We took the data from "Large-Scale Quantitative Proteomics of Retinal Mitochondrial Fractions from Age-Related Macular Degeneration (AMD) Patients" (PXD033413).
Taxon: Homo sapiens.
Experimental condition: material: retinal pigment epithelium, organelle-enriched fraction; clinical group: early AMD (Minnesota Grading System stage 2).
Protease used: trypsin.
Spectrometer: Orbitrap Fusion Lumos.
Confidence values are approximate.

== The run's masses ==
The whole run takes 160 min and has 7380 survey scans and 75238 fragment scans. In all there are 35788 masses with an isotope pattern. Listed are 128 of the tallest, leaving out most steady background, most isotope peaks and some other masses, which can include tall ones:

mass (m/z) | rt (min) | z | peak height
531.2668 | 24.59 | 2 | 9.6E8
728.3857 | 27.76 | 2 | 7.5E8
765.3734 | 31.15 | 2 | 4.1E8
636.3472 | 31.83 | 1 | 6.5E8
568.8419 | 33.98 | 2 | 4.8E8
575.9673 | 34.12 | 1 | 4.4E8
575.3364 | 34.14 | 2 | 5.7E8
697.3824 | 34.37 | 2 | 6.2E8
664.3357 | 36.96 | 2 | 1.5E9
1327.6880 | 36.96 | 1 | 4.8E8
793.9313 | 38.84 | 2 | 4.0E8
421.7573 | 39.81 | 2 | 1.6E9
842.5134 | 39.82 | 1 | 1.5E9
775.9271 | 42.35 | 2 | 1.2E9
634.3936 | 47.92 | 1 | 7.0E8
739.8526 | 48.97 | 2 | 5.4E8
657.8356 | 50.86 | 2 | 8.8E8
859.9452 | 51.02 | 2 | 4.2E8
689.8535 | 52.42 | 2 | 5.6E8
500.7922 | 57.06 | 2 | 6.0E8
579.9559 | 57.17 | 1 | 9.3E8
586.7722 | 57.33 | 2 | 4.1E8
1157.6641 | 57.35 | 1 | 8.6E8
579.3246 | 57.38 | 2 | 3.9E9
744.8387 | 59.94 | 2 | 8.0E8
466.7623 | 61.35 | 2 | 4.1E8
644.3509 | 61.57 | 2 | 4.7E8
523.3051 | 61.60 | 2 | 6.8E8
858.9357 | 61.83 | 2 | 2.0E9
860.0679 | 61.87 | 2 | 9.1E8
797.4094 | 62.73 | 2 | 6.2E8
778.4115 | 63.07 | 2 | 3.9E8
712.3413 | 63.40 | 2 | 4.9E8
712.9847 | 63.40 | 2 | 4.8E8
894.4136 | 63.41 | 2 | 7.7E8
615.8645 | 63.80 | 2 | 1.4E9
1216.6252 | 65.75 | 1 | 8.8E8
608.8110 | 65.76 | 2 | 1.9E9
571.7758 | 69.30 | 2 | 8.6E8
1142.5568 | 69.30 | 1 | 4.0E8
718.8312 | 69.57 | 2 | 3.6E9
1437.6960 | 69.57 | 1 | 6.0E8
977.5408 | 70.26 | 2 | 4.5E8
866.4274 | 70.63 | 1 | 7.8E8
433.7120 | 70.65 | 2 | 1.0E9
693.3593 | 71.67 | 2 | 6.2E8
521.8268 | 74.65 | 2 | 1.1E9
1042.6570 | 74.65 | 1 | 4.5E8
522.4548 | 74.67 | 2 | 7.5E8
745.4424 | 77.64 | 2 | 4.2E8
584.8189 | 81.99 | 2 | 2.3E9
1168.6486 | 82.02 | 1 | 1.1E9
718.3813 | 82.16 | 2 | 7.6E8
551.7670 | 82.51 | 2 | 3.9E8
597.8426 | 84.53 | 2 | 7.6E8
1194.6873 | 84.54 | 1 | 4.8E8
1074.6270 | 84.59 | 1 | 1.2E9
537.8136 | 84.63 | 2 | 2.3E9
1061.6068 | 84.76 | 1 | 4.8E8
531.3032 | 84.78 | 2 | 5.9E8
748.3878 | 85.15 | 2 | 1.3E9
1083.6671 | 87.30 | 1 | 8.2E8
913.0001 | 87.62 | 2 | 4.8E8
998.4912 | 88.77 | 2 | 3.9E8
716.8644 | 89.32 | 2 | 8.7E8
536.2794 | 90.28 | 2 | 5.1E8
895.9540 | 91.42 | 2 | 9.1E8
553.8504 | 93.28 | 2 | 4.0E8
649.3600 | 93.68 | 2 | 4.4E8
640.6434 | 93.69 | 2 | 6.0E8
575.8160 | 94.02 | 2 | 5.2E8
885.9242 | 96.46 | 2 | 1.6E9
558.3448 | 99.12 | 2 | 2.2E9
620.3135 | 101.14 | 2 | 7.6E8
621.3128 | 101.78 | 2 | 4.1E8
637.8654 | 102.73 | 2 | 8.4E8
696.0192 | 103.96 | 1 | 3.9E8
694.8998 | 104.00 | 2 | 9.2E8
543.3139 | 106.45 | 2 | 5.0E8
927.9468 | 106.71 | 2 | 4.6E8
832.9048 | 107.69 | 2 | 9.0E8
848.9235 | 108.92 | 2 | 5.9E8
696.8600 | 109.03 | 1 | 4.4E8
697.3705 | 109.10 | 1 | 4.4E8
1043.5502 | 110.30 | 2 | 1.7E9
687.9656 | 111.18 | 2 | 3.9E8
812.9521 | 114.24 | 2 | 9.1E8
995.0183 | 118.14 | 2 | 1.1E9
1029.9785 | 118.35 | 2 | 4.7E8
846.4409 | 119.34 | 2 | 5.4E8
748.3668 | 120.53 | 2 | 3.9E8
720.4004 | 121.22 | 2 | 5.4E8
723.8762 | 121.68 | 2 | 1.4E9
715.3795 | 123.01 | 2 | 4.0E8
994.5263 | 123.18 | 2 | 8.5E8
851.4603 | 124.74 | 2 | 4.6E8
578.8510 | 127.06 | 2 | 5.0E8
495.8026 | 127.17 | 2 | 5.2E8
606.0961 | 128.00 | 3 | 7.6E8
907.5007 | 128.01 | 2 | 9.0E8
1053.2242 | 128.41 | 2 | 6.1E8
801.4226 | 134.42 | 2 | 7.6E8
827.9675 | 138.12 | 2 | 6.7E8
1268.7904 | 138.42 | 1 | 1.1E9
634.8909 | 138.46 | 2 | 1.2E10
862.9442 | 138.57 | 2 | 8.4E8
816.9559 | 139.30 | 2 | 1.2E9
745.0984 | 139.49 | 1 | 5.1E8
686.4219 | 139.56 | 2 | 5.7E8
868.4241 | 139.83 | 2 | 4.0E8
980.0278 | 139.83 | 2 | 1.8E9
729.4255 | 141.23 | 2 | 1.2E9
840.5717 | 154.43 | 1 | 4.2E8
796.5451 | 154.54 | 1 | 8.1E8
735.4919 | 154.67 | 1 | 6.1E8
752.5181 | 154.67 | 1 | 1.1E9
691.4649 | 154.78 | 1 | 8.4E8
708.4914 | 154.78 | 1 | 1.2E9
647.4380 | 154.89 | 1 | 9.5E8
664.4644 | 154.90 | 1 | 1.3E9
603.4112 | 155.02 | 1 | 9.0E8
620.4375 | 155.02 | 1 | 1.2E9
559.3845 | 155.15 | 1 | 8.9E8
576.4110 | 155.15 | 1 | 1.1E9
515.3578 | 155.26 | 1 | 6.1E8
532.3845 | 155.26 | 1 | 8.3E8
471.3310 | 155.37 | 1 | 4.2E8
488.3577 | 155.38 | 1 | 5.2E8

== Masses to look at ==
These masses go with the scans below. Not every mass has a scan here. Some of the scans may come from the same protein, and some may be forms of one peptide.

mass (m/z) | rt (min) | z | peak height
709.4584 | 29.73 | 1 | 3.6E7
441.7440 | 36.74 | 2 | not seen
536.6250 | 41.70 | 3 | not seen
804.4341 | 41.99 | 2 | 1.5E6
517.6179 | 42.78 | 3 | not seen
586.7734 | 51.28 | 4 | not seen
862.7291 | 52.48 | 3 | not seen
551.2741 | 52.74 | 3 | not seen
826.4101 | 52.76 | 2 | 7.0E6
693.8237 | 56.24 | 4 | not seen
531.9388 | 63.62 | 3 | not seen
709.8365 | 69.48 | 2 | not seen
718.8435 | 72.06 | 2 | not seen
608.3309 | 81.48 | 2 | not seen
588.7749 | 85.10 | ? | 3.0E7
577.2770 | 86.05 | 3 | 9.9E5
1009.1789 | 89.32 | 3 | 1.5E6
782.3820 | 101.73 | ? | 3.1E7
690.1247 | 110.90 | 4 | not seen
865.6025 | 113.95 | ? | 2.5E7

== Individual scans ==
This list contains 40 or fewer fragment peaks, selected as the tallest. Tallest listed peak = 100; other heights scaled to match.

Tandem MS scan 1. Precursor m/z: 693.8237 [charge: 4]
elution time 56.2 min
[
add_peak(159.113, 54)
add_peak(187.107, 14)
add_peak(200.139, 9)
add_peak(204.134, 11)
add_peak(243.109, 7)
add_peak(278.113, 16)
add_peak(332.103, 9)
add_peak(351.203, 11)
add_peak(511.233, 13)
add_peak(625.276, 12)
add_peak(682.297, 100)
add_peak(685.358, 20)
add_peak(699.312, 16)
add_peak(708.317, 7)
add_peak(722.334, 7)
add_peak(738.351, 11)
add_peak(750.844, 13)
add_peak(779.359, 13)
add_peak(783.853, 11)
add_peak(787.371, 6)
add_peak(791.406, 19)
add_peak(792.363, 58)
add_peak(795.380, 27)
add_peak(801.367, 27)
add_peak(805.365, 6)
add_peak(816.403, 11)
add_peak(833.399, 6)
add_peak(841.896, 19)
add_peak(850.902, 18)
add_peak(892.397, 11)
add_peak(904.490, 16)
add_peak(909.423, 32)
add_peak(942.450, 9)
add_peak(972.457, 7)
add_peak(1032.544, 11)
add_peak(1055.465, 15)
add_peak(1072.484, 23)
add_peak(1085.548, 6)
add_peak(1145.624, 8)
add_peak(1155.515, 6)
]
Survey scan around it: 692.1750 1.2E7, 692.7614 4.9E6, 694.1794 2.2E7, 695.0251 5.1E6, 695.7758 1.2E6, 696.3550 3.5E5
ID: SVNGATAHPHIENDGTVYNIGNC[+57.0215]FGK 99%
Source protein: Retinoid isomerohydrolase (RPE65, Q16518)
Explained peaks:
| m/z | ion |
|---|---|
| 682.30 | y6 |
| 792.36 | b16-H2O++ |
| 159.11 | a2 |
| 909.42 | y8 |
| 801.37 | b16++ |
| 795.38 | y7 |
| 1072.48 | y9 |
| 841.90 | b17-H2O++ |
| 850.90 | b17++ |
| 278.11 | int(YN) |
| 1055.47 | y9-NH3 |
| 187.11 | b2 |
| 750.84 | b15++ |
| 511.23 | y4 |
| 625.28 | y5 |
| 204.13 | y2 |
| 351.20 | y3 |
| 738.35 | b8 |
| 892.40 | y8-NH3 |
| 332.10 | int(GNC[+57.0215]) |
| 722.33 | b14++ |
| 972.46 | b10 |
| 243.11 | int(NGA) |
| 1085.55 | b11 |

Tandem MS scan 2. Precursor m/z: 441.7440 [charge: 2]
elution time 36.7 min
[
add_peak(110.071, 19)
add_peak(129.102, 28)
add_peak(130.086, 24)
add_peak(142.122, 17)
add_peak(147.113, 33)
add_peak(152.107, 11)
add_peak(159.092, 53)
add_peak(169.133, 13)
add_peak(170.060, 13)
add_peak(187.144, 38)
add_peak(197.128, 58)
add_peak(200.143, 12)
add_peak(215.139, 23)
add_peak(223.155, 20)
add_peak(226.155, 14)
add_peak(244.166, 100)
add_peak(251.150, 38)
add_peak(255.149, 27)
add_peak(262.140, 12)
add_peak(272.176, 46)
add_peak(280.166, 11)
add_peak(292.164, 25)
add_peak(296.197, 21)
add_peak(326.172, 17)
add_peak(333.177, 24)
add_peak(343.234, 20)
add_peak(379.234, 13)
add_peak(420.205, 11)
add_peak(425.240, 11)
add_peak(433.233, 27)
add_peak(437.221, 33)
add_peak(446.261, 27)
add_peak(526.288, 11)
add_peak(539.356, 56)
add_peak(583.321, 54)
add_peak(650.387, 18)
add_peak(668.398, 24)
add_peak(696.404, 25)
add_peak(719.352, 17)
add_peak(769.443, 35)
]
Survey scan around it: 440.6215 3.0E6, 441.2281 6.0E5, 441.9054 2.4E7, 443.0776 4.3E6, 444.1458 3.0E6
ID: WLHIADK 99%
Source protein: Retinoid isomerohydrolase (RPE65, Q16518)
Explained peaks:
| m/z | ion |
|---|---|
| 583.32 | y5 |
| 159.09 | immonium W |
| 272.18 | a2 |
| 147.11 | y1 |
| 129.10 | y1-H2O |
| 433.23 | prec-NH3++ |
| 446.26 | y4 |
| 696.40 | y6 |
| 292.16 | y5++ |
| 130.09 | y1-NH3 |
| 333.18 | y3 |
| 110.07 | immonium H |
| 262.14 | y2 |

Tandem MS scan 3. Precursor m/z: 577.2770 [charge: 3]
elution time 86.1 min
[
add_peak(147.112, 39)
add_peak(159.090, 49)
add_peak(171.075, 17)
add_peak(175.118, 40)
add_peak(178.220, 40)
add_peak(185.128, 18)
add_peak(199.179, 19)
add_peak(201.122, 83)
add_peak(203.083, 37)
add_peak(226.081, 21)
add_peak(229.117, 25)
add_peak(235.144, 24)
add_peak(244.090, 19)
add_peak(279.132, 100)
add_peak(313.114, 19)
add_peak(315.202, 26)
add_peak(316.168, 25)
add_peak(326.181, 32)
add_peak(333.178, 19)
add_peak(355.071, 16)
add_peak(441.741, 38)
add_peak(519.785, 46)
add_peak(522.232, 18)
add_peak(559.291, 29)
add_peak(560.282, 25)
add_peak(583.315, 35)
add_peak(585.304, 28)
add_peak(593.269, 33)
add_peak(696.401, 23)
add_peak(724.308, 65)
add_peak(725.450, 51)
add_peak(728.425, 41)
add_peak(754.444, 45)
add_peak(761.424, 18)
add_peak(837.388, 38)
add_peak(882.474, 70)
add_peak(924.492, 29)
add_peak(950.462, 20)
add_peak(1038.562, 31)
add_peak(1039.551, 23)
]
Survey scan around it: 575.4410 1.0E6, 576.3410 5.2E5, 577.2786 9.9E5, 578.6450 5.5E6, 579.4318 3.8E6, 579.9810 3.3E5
Compared with scan 2, the neutral mass is about 847.34 Da heavier. Shared peaks include that scan's y1, y3, y5 and y6.
ID: ESNETMGVWLHIADK 98%
Source protein: Retinoid isomerohydrolase (RPE65, Q16518)
Explained peaks:
| m/z | ion |
|---|---|
| 882.47 | y7 |
| 159.09 | immonium W |
| 519.79 | y9++ |
| 147.11 | y1 |
| 441.74 | y7++ |
| 583.32 | y5 |
| 1038.56 | y9 |
| 585.30 | y10++ |
| 696.40 | y6 |
| 333.18 | y3 |
| 313.11 | b3-H2O |

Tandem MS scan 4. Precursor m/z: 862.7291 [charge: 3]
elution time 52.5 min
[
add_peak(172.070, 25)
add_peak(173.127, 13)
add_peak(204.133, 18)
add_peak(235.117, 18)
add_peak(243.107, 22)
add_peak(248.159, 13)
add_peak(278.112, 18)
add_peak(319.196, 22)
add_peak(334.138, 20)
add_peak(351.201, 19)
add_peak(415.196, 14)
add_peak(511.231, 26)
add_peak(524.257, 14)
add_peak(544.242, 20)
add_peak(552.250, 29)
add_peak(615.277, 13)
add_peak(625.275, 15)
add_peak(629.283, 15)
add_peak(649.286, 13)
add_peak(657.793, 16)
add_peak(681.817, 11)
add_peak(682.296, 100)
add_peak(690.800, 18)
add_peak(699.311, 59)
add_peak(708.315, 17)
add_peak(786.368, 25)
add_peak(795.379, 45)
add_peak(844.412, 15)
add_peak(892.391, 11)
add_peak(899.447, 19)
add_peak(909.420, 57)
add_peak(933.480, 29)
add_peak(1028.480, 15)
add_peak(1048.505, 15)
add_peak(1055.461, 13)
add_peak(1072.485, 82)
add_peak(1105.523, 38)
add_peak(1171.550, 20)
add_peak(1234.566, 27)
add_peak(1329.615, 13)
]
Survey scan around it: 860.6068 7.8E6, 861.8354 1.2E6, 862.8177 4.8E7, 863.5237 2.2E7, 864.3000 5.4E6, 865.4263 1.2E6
Compared with scan 1, the neutral mass is about 186.10 Da lighter. The peaks in common include scan 1's y2, y3, y4, y5, y6, y7, y8 and y9. Shifted by that mass, divided by the ion's charge: that scan's b8 to 552.25 (b6 here), b10 to 786.37 (b8 here), b11 to 899.45 (b9 here), b14++ to 629.28 (b12++ here), b15++ to 657.79 (b13++ here).
ID: NGATAHPHIENDGTVYNIGNC[+57.0215]FGK 99%
Source protein: Retinoid isomerohydrolase (RPE65, Q16518)
Explained peaks:
| m/z | ion |
|---|---|
| 682.30 | y6 |
| 1072.49 | y9 |
| 699.31 | b14-H2O++ |
| 909.42 | y8 |
| 795.38 | y7 |
| 552.25 | b6 |
| 511.23 | y4 |
| 172.07 | b2 |
| 786.37 | b8 |
| 243.11 | b3 |
| 1171.55 | y10 |
| 351.20 | y3 |
| 899.45 | b9 |
| 204.13 | y2 |
| 235.12 | int(HP) |
| 278.11 | int(YN) |
| 708.32 | b14++ |
| 657.79 | b13++ |
| 625.28 | y5 |
| 629.28 | b12++ |
| 1028.48 | b10 |
| 415.20 | b5 |
| 524.26 | a6 |
| 1055.46 | y9-NH3 |
| 649.29 | b13-NH3++ |
| 1329.62 | y12 |
| 892.39 | y8-NH3 |

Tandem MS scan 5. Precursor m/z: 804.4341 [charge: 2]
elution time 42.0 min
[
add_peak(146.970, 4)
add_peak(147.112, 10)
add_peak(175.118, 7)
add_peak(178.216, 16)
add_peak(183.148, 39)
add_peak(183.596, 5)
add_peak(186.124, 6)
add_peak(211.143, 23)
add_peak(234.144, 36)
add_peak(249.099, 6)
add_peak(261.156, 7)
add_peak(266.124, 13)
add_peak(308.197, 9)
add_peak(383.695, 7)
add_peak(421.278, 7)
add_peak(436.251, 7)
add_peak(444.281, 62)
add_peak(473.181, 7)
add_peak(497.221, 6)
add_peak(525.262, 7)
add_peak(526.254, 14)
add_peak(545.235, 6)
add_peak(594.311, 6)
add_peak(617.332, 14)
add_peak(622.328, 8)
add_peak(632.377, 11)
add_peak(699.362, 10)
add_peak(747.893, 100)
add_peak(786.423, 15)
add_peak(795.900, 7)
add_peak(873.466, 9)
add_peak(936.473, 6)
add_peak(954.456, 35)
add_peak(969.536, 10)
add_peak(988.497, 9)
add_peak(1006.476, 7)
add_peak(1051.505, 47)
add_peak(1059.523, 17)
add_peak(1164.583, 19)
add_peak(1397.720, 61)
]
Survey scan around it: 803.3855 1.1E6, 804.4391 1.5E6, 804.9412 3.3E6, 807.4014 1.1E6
ID: IPPLQADK[+57.0215]EDPISK 55%; alternatively IPPLQADKE[+57.0215]DPISK 15%
Source protein: Retinoid isomerohydrolase (RPE65, Q16518), if the peptide is right
Explained peaks, assuming the first:
| m/z | ion |
|---|---|
| 747.89 | y13++ |
| 444.28 | y4 |
| 1397.72 | y12 |
| 183.15 | a2 |
| 234.14 | y2 |
| 211.14 | b2 |
| 1164.58 | b10 |
| 1059.52 | y9 |
| 699.36 | y12++ |
| 147.11 | y1 |
| 308.20 | b3 |
| 873.47 | y7 |
| 988.50 | y8 |
| 436.25 | int(PPLQ) |
| 525.26 | int(PLQAD) |
| 421.28 | b4 |

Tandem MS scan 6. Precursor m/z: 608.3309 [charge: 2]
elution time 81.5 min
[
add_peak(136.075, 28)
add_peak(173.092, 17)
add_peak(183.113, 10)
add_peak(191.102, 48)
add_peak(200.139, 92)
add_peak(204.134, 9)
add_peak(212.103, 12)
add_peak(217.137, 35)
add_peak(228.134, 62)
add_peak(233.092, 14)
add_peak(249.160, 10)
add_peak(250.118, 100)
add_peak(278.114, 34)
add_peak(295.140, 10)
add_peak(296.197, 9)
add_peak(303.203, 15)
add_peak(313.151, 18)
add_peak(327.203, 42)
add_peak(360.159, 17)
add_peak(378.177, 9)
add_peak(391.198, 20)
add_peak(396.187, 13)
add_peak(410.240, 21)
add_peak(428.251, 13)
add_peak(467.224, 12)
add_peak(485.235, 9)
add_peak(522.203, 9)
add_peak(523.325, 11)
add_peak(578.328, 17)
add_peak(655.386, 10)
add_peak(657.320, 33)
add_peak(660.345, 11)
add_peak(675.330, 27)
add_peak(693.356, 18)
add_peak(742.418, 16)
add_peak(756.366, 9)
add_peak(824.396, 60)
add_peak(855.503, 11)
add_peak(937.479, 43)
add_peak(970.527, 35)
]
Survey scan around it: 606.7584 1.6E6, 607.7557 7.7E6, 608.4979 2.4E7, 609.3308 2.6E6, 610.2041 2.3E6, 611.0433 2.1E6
ID: NLVTLPNTTATA 90%
Source protein: Retinoid isomerohydrolase (RPE65, Q16518)
Explained peaks:
| m/z | ion |
|---|---|
| 200.14 | a2 |
| 228.13 | b2 |
| 191.10 | y2 |
| 327.20 | b3 |
| 970.53 | y10-H2O |
| 657.32 | y7-H2O |
| 675.33 | y7 |
| 410.24 | b4-H2O |
| 313.15 | int(PNT) |
| 173.09 | y2-H2O |
| 428.25 | b4 |
| 212.10 | int(PN) |
| 523.33 | b5-H2O |
| 295.14 | int(PNT-H2O) |
| 485.24 | int(PNTTA) |

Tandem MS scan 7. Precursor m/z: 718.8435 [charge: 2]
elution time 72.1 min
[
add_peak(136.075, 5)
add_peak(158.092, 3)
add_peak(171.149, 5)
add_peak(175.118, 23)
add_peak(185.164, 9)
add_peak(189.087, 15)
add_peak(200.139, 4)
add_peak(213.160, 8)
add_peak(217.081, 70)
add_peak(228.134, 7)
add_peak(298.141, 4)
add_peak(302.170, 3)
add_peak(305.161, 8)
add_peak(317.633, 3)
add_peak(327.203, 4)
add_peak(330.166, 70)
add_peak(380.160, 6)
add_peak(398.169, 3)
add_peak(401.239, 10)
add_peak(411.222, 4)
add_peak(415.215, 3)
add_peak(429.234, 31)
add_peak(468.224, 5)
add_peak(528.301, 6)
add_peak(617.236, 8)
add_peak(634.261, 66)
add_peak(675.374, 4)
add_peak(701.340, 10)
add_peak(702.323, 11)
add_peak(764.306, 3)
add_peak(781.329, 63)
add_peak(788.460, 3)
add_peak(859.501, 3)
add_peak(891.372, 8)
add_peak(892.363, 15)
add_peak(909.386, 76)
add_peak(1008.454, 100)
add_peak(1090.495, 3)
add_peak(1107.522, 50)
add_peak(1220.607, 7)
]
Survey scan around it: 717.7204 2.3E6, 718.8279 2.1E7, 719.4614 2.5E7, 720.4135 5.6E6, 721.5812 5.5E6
ID: SEIVVQFPC[+57.0215]SDR 99%
Source protein: Retinoid isomerohydrolase (RPE65, Q16518)
Explained peaks:
| m/z | ion |
|---|---|
| 1008.45 | y8 |
| 909.39 | y7 |
| 330.17 | b3 |
| 217.08 | b2 |
| 634.26 | y5 |
| 781.33 | y6 |
| 1107.52 | y9 |
| 429.23 | b4 |
| 175.12 | y1 |
| 892.36 | y7-NH3 |
| 189.09 | a2 |
| 401.24 | a4 |
| 185.16 | int(IV-CO) |
| 213.16 | int(IV) |
| 617.24 | y5-NH3 |
| 891.37 | y7-H2O |
| 1220.61 | y10 |
| 228.13 | int(VQ) |
| 528.30 | b5 |
| 327.20 | int(VVQ) |
| 411.22 | b4-H2O |
| 200.14 | int(VQ-CO) |
| 302.17 | a3 |
| 158.09 | y1-NH3 |
| 764.31 | y6-NH3 |
| 1090.50 | y9-NH3 |

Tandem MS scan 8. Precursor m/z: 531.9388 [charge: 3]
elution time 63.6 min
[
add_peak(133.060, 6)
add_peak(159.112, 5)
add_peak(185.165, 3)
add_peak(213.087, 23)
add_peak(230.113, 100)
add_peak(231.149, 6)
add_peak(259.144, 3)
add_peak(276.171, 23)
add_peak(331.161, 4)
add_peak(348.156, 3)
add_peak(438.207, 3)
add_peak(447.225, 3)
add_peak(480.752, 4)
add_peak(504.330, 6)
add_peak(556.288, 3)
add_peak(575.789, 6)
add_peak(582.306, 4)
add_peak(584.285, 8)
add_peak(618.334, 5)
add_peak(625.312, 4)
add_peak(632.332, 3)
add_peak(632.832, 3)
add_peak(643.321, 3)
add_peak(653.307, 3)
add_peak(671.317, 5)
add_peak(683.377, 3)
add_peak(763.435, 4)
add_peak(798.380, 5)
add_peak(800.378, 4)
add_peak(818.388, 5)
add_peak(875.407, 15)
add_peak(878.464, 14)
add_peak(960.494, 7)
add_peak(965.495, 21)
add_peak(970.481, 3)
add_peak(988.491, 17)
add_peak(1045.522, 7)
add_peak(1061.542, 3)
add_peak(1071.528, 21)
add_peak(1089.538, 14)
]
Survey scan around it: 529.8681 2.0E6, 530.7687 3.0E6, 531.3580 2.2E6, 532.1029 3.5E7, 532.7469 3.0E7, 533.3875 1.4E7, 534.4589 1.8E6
ID: FKPSYVHSFGLTPN 90%
Source protein: Retinoid isomerohydrolase (RPE65, Q16518)
Explained peaks:
| m/z | ion |
|---|---|
| 230.11 | y2 |
| 213.09 | y2-NH3 |
| 276.17 | b2 |
| 584.29 | int(PSYVH) |
| 133.06 | y1 |
| 575.79 | b10++ |
| 671.32 | int(PSYVHS) |
| 331.16 | y3 |
| 348.16 | int(PSY) |
| 447.23 | int(PSYV) |
| 632.83 | b11++ M+1 |
| 632.33 | b11++ |
| 259.14 | b2-NH3 |

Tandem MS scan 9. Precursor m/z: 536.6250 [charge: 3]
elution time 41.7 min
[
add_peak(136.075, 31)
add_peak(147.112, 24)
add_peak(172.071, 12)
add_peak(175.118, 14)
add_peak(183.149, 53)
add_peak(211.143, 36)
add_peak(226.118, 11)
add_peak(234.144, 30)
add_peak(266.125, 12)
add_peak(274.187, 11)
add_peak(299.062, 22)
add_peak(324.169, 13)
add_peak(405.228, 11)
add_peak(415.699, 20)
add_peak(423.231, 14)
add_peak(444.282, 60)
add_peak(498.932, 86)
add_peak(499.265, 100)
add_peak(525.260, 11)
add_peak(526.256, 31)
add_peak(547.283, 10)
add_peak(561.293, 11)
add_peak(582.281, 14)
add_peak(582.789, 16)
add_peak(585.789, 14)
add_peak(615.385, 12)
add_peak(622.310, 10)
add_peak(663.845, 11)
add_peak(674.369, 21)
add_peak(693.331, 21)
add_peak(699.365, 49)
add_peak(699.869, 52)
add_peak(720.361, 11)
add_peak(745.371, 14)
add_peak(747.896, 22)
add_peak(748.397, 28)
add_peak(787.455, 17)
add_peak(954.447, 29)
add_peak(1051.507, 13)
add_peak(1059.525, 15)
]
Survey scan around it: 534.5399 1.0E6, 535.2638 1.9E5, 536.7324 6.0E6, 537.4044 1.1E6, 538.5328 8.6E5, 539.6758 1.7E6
ID: IPPLQADKE[+57.0215]DPISK 50%; alternatively IPPLQADKED[+57.0215]PISK 20%; alternatively IPPLQADK[+57.0215]EDPISK 5%
Source protein: Retinoid isomerohydrolase (RPE65, Q16518), if the peptide is right
Explained peaks, assuming the first:
| m/z | ion |
|---|---|
| 499.27 | y13+++ M+1 |
| 498.93 | y13+++ |
| 444.28 | y4 |
| 183.15 | a2 |
| 699.87 | y12++ M+1 |
| 699.37 | y12++ |
| 211.14 | b2 |
| 234.14 | y2 |
| 748.40 | y13++ M+1 |
| 147.11 | y1 |
| 747.90 | y13++ |
| 1059.53 | y9 |
| 585.79 | y10-NH3++ |
| 745.37 | y6 |

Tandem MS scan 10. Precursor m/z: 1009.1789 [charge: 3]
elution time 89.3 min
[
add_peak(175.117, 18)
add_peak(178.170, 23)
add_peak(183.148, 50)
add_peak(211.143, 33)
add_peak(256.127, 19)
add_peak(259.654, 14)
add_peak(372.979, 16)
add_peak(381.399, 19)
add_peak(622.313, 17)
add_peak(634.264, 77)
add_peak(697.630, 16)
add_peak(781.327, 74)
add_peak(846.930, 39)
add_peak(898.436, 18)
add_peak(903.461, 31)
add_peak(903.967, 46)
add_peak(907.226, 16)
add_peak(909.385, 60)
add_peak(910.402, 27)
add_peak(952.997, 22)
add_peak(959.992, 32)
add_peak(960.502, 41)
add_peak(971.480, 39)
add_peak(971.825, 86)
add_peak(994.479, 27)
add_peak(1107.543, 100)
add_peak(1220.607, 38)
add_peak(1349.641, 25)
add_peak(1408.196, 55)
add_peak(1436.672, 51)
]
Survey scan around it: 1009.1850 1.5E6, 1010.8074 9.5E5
ID: IPPLQADKEDPISK[+57.0215]SEIVVQFPC[+57.0215]SDR 25%; alternatively IPPLQADK[+57.0215]EDPISKSEIVVQFPC[+57.0215]SDR 10%
Source protein: Retinoid isomerohydrolase (RPE65, Q16518), if the peptide is right
Explained peaks, assuming the first:
| m/z | ion |
|---|---|
| 634.26 | y5 |
| 781.33 | y6 |
| 909.39 | y7 |
| 1408.20 | y24++ |
| 1436.67 | y12 |
| 183.15 | a2 |
| 903.97 | b16++ M+1 |
| 960.50 | b17++ M+1 |
| 971.48 | y25+++ |
| 1220.61 | y10 |
| 211.14 | b2 |
| 959.99 | b17++ |
| 903.46 | b16++ |
| 1349.64 | y11 |
| 175.12 | y1 |
| 622.31 | int(PPLQAD) |

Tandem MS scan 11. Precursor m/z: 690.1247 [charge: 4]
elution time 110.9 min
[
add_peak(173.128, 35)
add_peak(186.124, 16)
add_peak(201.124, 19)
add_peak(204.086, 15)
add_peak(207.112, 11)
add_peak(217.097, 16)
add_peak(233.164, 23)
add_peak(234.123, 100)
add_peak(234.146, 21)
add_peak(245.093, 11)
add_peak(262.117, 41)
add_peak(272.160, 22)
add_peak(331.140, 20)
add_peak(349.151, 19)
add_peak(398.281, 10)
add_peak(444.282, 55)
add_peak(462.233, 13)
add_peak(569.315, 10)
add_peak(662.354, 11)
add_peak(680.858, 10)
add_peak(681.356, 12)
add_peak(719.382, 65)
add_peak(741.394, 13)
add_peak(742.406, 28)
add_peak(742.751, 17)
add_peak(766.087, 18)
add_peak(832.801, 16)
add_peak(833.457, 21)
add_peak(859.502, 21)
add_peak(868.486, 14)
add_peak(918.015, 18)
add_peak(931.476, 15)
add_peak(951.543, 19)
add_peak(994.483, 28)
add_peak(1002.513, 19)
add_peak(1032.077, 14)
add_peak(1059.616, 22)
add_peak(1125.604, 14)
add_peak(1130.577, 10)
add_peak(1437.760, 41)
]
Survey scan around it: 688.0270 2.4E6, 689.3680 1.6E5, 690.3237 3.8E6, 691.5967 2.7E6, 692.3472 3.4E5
ID: NFSIAYNIVK[+57.0215]IPPLQADKEDPISK 75%
Source protein: Retinoid isomerohydrolase (RPE65, Q16518), if the peptide is right
Explained peaks:
| m/z | ion |
|---|---|
| 234.12 | a2 |
| 719.38 | y13++ |
| 444.28 | y4 |
| 262.12 | b2 |
| 1437.76 | y13 |
| 173.13 | int(SI-CO) |
| 742.41 | y19+++ |
| 272.16 | int(SIA) |
| 234.15 | y2 |
| 331.14 | b3-H2O |
| 201.12 | int(SI) |
| 349.15 | b3 |
| 1002.51 | y9 |
| 766.09 | y20+++ |
| 918.02 | y16++ |
| 832.80 | y22+++ |
| 931.48 | y8 |
| 868.49 | y15++ |
| 462.23 | b4 |
| 245.09 | b2-NH3 |
| 662.35 | y12-NH3++ |
| 1130.58 | y10 |

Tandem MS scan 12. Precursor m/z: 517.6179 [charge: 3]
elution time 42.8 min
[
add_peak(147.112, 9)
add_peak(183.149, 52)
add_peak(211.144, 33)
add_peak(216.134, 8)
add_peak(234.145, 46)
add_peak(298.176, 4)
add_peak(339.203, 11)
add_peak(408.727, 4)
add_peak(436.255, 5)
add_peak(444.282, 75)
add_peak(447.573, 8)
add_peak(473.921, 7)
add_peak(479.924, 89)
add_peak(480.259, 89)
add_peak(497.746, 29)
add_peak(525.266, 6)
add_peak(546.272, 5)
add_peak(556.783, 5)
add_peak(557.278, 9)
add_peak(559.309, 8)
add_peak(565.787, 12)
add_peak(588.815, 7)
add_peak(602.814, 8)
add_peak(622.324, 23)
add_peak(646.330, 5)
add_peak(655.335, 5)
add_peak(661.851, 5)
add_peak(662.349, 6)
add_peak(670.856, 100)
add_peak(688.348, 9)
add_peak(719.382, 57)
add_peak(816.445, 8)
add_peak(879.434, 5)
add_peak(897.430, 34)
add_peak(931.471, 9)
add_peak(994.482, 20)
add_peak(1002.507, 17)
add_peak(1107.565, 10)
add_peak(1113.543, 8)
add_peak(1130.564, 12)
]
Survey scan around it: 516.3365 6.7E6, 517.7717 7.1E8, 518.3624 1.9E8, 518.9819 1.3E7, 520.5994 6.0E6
ID: IPPLQADKEDPISK 99%
Source protein: Retinoid isomerohydrolase (RPE65, Q16518)
Explained peaks:
| m/z | ion |
|---|---|
| 670.86 | y12++ |
| 480.26 | y13+++ M+1 |
| 479.92 | y13+++ |
| 444.28 | y4 |
| 719.38 | y13++ |
| 183.15 | a2 |
| 234.15 | y2 |
| 211.14 | b2 |
| 622.32 | y11++ |
| 1002.51 | y9 |
| 1130.56 | y10 |
| 565.79 | y10++ |
| 339.20 | int(PLQ) |
| 1107.57 | b10 |
| 688.35 | y6 |
| 557.28 | y10-NH3++ |
| 931.47 | y8 |
| 147.11 | y1 |
| 816.45 | y7 |
| 216.13 | y2-H2O |
| 559.31 | y5 |
| 602.81 | b11++ |
| 447.57 | y12+++ |
| 1113.54 | y10-NH3 |
| 525.27 | int(PLQAD) |
| 662.35 | y12-NH3++ |
| 556.78 | y10-H2O++ |
| 661.85 | y12-H2O++ |
| 436.26 | int(PPLQ) |
| 408.73 | y7++ |
| 298.18 | int(PIS) |

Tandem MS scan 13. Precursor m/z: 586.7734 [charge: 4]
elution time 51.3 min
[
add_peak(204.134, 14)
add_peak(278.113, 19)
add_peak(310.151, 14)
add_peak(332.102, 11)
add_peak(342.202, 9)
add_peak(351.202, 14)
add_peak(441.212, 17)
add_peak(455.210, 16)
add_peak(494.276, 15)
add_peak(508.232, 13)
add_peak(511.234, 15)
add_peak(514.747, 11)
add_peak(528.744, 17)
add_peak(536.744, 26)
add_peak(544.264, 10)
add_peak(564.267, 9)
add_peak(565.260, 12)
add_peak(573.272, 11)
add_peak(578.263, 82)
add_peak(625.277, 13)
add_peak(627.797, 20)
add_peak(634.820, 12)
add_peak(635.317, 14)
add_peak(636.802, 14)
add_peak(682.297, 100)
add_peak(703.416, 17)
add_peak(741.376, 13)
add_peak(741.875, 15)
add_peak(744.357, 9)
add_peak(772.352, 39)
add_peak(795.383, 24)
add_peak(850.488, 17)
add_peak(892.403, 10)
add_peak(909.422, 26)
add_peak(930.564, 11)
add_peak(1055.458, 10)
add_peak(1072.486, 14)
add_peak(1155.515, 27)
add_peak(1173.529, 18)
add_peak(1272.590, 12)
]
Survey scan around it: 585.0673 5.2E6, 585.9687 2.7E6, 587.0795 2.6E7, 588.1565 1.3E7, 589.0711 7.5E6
Relative to scan 4, the neutral mass is about 242.10 Da lighter. The peaks in common include that scan's y2, y3, y4, y5, y6, y7 and y8. Shifted by that mass, divided by the ion's charge: scan 4's b6 to 310.15 (b3 here), b8 to 544.26 (b5 here), b12++ to 508.23 (b9++ here), b13++ to 536.74 (b10++ here).
ID: TAHPHIENDGTVYNIGNC[+57.0215]FGK 99%
Source protein: Retinoid isomerohydrolase (RPE65, Q16518)
Explained peaks:
| m/z | ion |
|---|---|
| 682.30 | y6 |
| 578.26 | b11-H2O++ |
| 1155.52 | b11-H2O |
| 909.42 | y8 |
| 536.74 | b10++ |
| 795.38 | y7 |
| 627.80 | b12-H2O++ |
| 278.11 | int(YN) |
| 1173.53 | b11 |
| 511.23 | y4 |
| 351.20 | y3 |
| 1072.49 | b10 |
| 310.15 | b3 |
| 204.13 | y2 |
| 636.80 | b12++ |
| 508.23 | b9++ |
| 625.28 | y5 |
| 1272.59 | b12 |
| 332.10 | int(GNC[+57.0215]) |
| 892.40 | y8-NH3 |
| 544.26 | b5 |
| 1055.46 | b10-NH3 |

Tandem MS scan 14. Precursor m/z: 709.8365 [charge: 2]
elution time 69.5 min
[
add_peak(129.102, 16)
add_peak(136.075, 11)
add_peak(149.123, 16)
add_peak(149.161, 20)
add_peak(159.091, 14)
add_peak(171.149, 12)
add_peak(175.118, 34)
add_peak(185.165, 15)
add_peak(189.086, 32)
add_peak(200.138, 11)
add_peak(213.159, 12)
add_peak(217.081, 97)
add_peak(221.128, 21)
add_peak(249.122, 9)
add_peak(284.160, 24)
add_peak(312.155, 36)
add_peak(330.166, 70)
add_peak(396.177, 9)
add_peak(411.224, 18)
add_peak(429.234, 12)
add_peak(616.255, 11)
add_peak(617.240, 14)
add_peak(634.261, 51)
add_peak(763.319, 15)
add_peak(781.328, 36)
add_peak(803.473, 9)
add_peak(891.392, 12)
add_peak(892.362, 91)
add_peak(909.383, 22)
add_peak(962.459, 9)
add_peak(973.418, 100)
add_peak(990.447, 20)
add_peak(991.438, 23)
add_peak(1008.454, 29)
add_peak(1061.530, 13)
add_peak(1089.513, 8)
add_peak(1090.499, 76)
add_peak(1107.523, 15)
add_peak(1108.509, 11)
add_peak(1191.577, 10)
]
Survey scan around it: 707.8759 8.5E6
ID: not identified

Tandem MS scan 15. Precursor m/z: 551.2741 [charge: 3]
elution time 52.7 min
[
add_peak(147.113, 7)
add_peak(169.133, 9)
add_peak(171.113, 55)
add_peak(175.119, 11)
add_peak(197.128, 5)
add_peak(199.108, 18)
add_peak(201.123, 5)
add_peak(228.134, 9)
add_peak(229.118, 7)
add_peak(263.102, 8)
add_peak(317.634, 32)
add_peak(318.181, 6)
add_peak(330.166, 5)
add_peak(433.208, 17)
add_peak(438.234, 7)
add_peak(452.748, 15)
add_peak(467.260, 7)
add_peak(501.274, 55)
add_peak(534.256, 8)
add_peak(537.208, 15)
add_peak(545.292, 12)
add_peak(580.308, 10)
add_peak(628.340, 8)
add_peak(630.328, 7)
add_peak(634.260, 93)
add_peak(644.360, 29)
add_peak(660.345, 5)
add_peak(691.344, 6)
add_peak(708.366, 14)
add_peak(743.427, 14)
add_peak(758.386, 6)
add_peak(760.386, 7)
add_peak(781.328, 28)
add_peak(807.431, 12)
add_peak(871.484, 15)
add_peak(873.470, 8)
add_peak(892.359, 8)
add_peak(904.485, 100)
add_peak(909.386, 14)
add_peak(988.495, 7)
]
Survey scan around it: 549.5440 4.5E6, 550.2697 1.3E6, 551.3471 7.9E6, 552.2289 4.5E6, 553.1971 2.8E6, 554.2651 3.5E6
Compared with scan 7, the neutral mass is about 215.13 Da heavier. The peaks in common include that scan's y1, y5, y6 and y7. Shifted by that mass: that scan's b3 to 545.29 (b5 here), b4 to 644.36 (b6 here), b5 to 743.43 (b7 here).
ID: SKSEIVVQFPC[+57.0215]SDR 99%
Source protein: Retinoid isomerohydrolase (RPE65, Q16518)
Explained peaks:
| m/z | ion |
|---|---|
| 634.26 | y5 |
| 317.63 | y5++ |
| 644.36 | b6 |
| 781.33 | y6 |
| 199.11 | b2-NH3 |
| 871.48 | b8 |
| 537.21 | y4 |
| 909.39 | y7 |
| 743.43 | b7 |
| 545.29 | b5 |
| 175.12 | y1 |
| 228.13 | int(VQ) |
| 892.36 | y7-NH3 |
| 330.17 | int(SEI) |

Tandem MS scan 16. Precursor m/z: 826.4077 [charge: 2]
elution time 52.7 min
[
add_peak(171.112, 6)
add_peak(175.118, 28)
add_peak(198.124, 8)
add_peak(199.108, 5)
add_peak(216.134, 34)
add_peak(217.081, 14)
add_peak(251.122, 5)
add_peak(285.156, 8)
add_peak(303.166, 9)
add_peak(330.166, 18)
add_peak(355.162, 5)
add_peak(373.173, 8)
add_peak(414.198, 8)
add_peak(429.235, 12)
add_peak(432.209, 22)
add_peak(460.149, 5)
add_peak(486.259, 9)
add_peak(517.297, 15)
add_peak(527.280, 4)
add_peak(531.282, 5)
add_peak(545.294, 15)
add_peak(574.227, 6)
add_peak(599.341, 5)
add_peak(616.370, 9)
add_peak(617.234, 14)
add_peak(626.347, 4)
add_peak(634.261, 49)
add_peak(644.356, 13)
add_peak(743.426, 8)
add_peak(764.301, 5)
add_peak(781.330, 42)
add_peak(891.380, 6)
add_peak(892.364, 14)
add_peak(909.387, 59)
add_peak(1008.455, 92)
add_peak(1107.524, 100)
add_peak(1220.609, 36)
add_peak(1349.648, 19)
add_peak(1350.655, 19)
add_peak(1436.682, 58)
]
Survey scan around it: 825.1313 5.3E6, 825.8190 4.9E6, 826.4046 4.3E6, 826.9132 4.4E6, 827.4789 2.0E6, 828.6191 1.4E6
Same neutral mass as scan 15, at another charge and at about the same time. Recurring here: that scan's b5, b6, b7, y1, y5, y6 and y7.
ID: SKSEIVVQFPC[+57.0215]SDR 99%
Source protein: Retinoid isomerohydrolase (RPE65, Q16518)
Explained peaks:
| m/z | ion |
|---|---|
| 1107.52 | y9 |
| 1008.46 | y8 |
| 909.39 | y7 |
| 1436.68 | y12 |
| 634.26 | y5 |
| 781.33 | y6 |
| 1220.61 | y10 |
| 216.13 | b2 |
| 175.12 | y1 |
| 432.21 | b4 |
| 1350.66 | y11 M+1 |
| 1349.65 | y11 |
| 330.17 | int(SEI) |
| 517.30 | a5 |
| 545.29 | b5 |
| 617.23 | y5-NH3 |
| 892.36 | y7-NH3 |
| 217.08 | int(SE) |
| 644.36 | b6 |
| 429.24 | int(SEIV) |
| 303.17 | b3 |
| 616.37 | a6 |
| 285.16 | b3-H2O |
| 743.43 | b7 |
| 198.12 | b2-H2O |
| 414.20 | b4-H2O |
| 891.38 | y7-H2O |
| 764.30 | y6-NH3 |
| 460.15 | int(PC[+57.0215]SD) |
| 199.11 | b2-NH3 |
| 626.35 | b6-H2O |
| 527.28 | b5-H2O |

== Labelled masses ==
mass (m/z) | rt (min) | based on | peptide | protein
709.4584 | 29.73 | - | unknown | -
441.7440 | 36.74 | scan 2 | WLHIADK | RPE65
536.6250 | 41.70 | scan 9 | IPPLQADKE[+57.0215]DPISK (uncertain) | RPE65, if the peptide is right
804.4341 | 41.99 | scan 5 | IPPLQADK[+57.0215]EDPISK (uncertain) | RPE65, if the peptide is right
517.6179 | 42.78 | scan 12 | IPPLQADKEDPISK | RPE65
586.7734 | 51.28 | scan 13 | TAHPHIENDGTVYNIGNC[+57.0215]FGK | RPE65
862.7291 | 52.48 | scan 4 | NGATAHPHIENDGTVYNIGNC[+57.0215]FGK | RPE65
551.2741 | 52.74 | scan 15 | SKSEIVVQFPC[+57.0215]SDR | RPE65
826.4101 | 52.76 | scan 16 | SKSEIVVQFPC[+57.0215]SDR | RPE65
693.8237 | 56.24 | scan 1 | SVNGATAHPHIENDGTVYNIGNC[+57.0215]FGK | RPE65
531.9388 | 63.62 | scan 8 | FKPSYVHSFGLTPN | RPE65
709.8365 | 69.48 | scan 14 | unknown | -
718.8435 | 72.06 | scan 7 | SEIVVQFPC[+57.0215]SDR | RPE65
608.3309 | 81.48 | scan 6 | NLVTLPNTTATA | RPE65
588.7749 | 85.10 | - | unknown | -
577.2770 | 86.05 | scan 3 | ESNETMGVWLHIADK | RPE65
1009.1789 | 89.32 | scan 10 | IPPLQADKEDPISK[+57.0215]SEIVVQFPC[+57.0215]SDR (only a guess) | RPE65, if the peptide is right
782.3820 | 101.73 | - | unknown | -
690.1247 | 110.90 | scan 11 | NFSIAYNIVK[+57.0215]IPPLQADKEDPISK (uncertain) | RPE65, if the peptide is right
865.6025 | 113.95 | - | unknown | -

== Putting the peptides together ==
- Scans 1, 2, 3, 4, 6, 7, 8, 12, 13, 15 and 16: 10 peptides of Retinoid isomerohydrolase (RPE65, Q16518). These scans cover residues 173-198, 209-248, 280-294 and 382-393 of its 533 residues. Scans 5, 9, 10 and 11 may belong here too.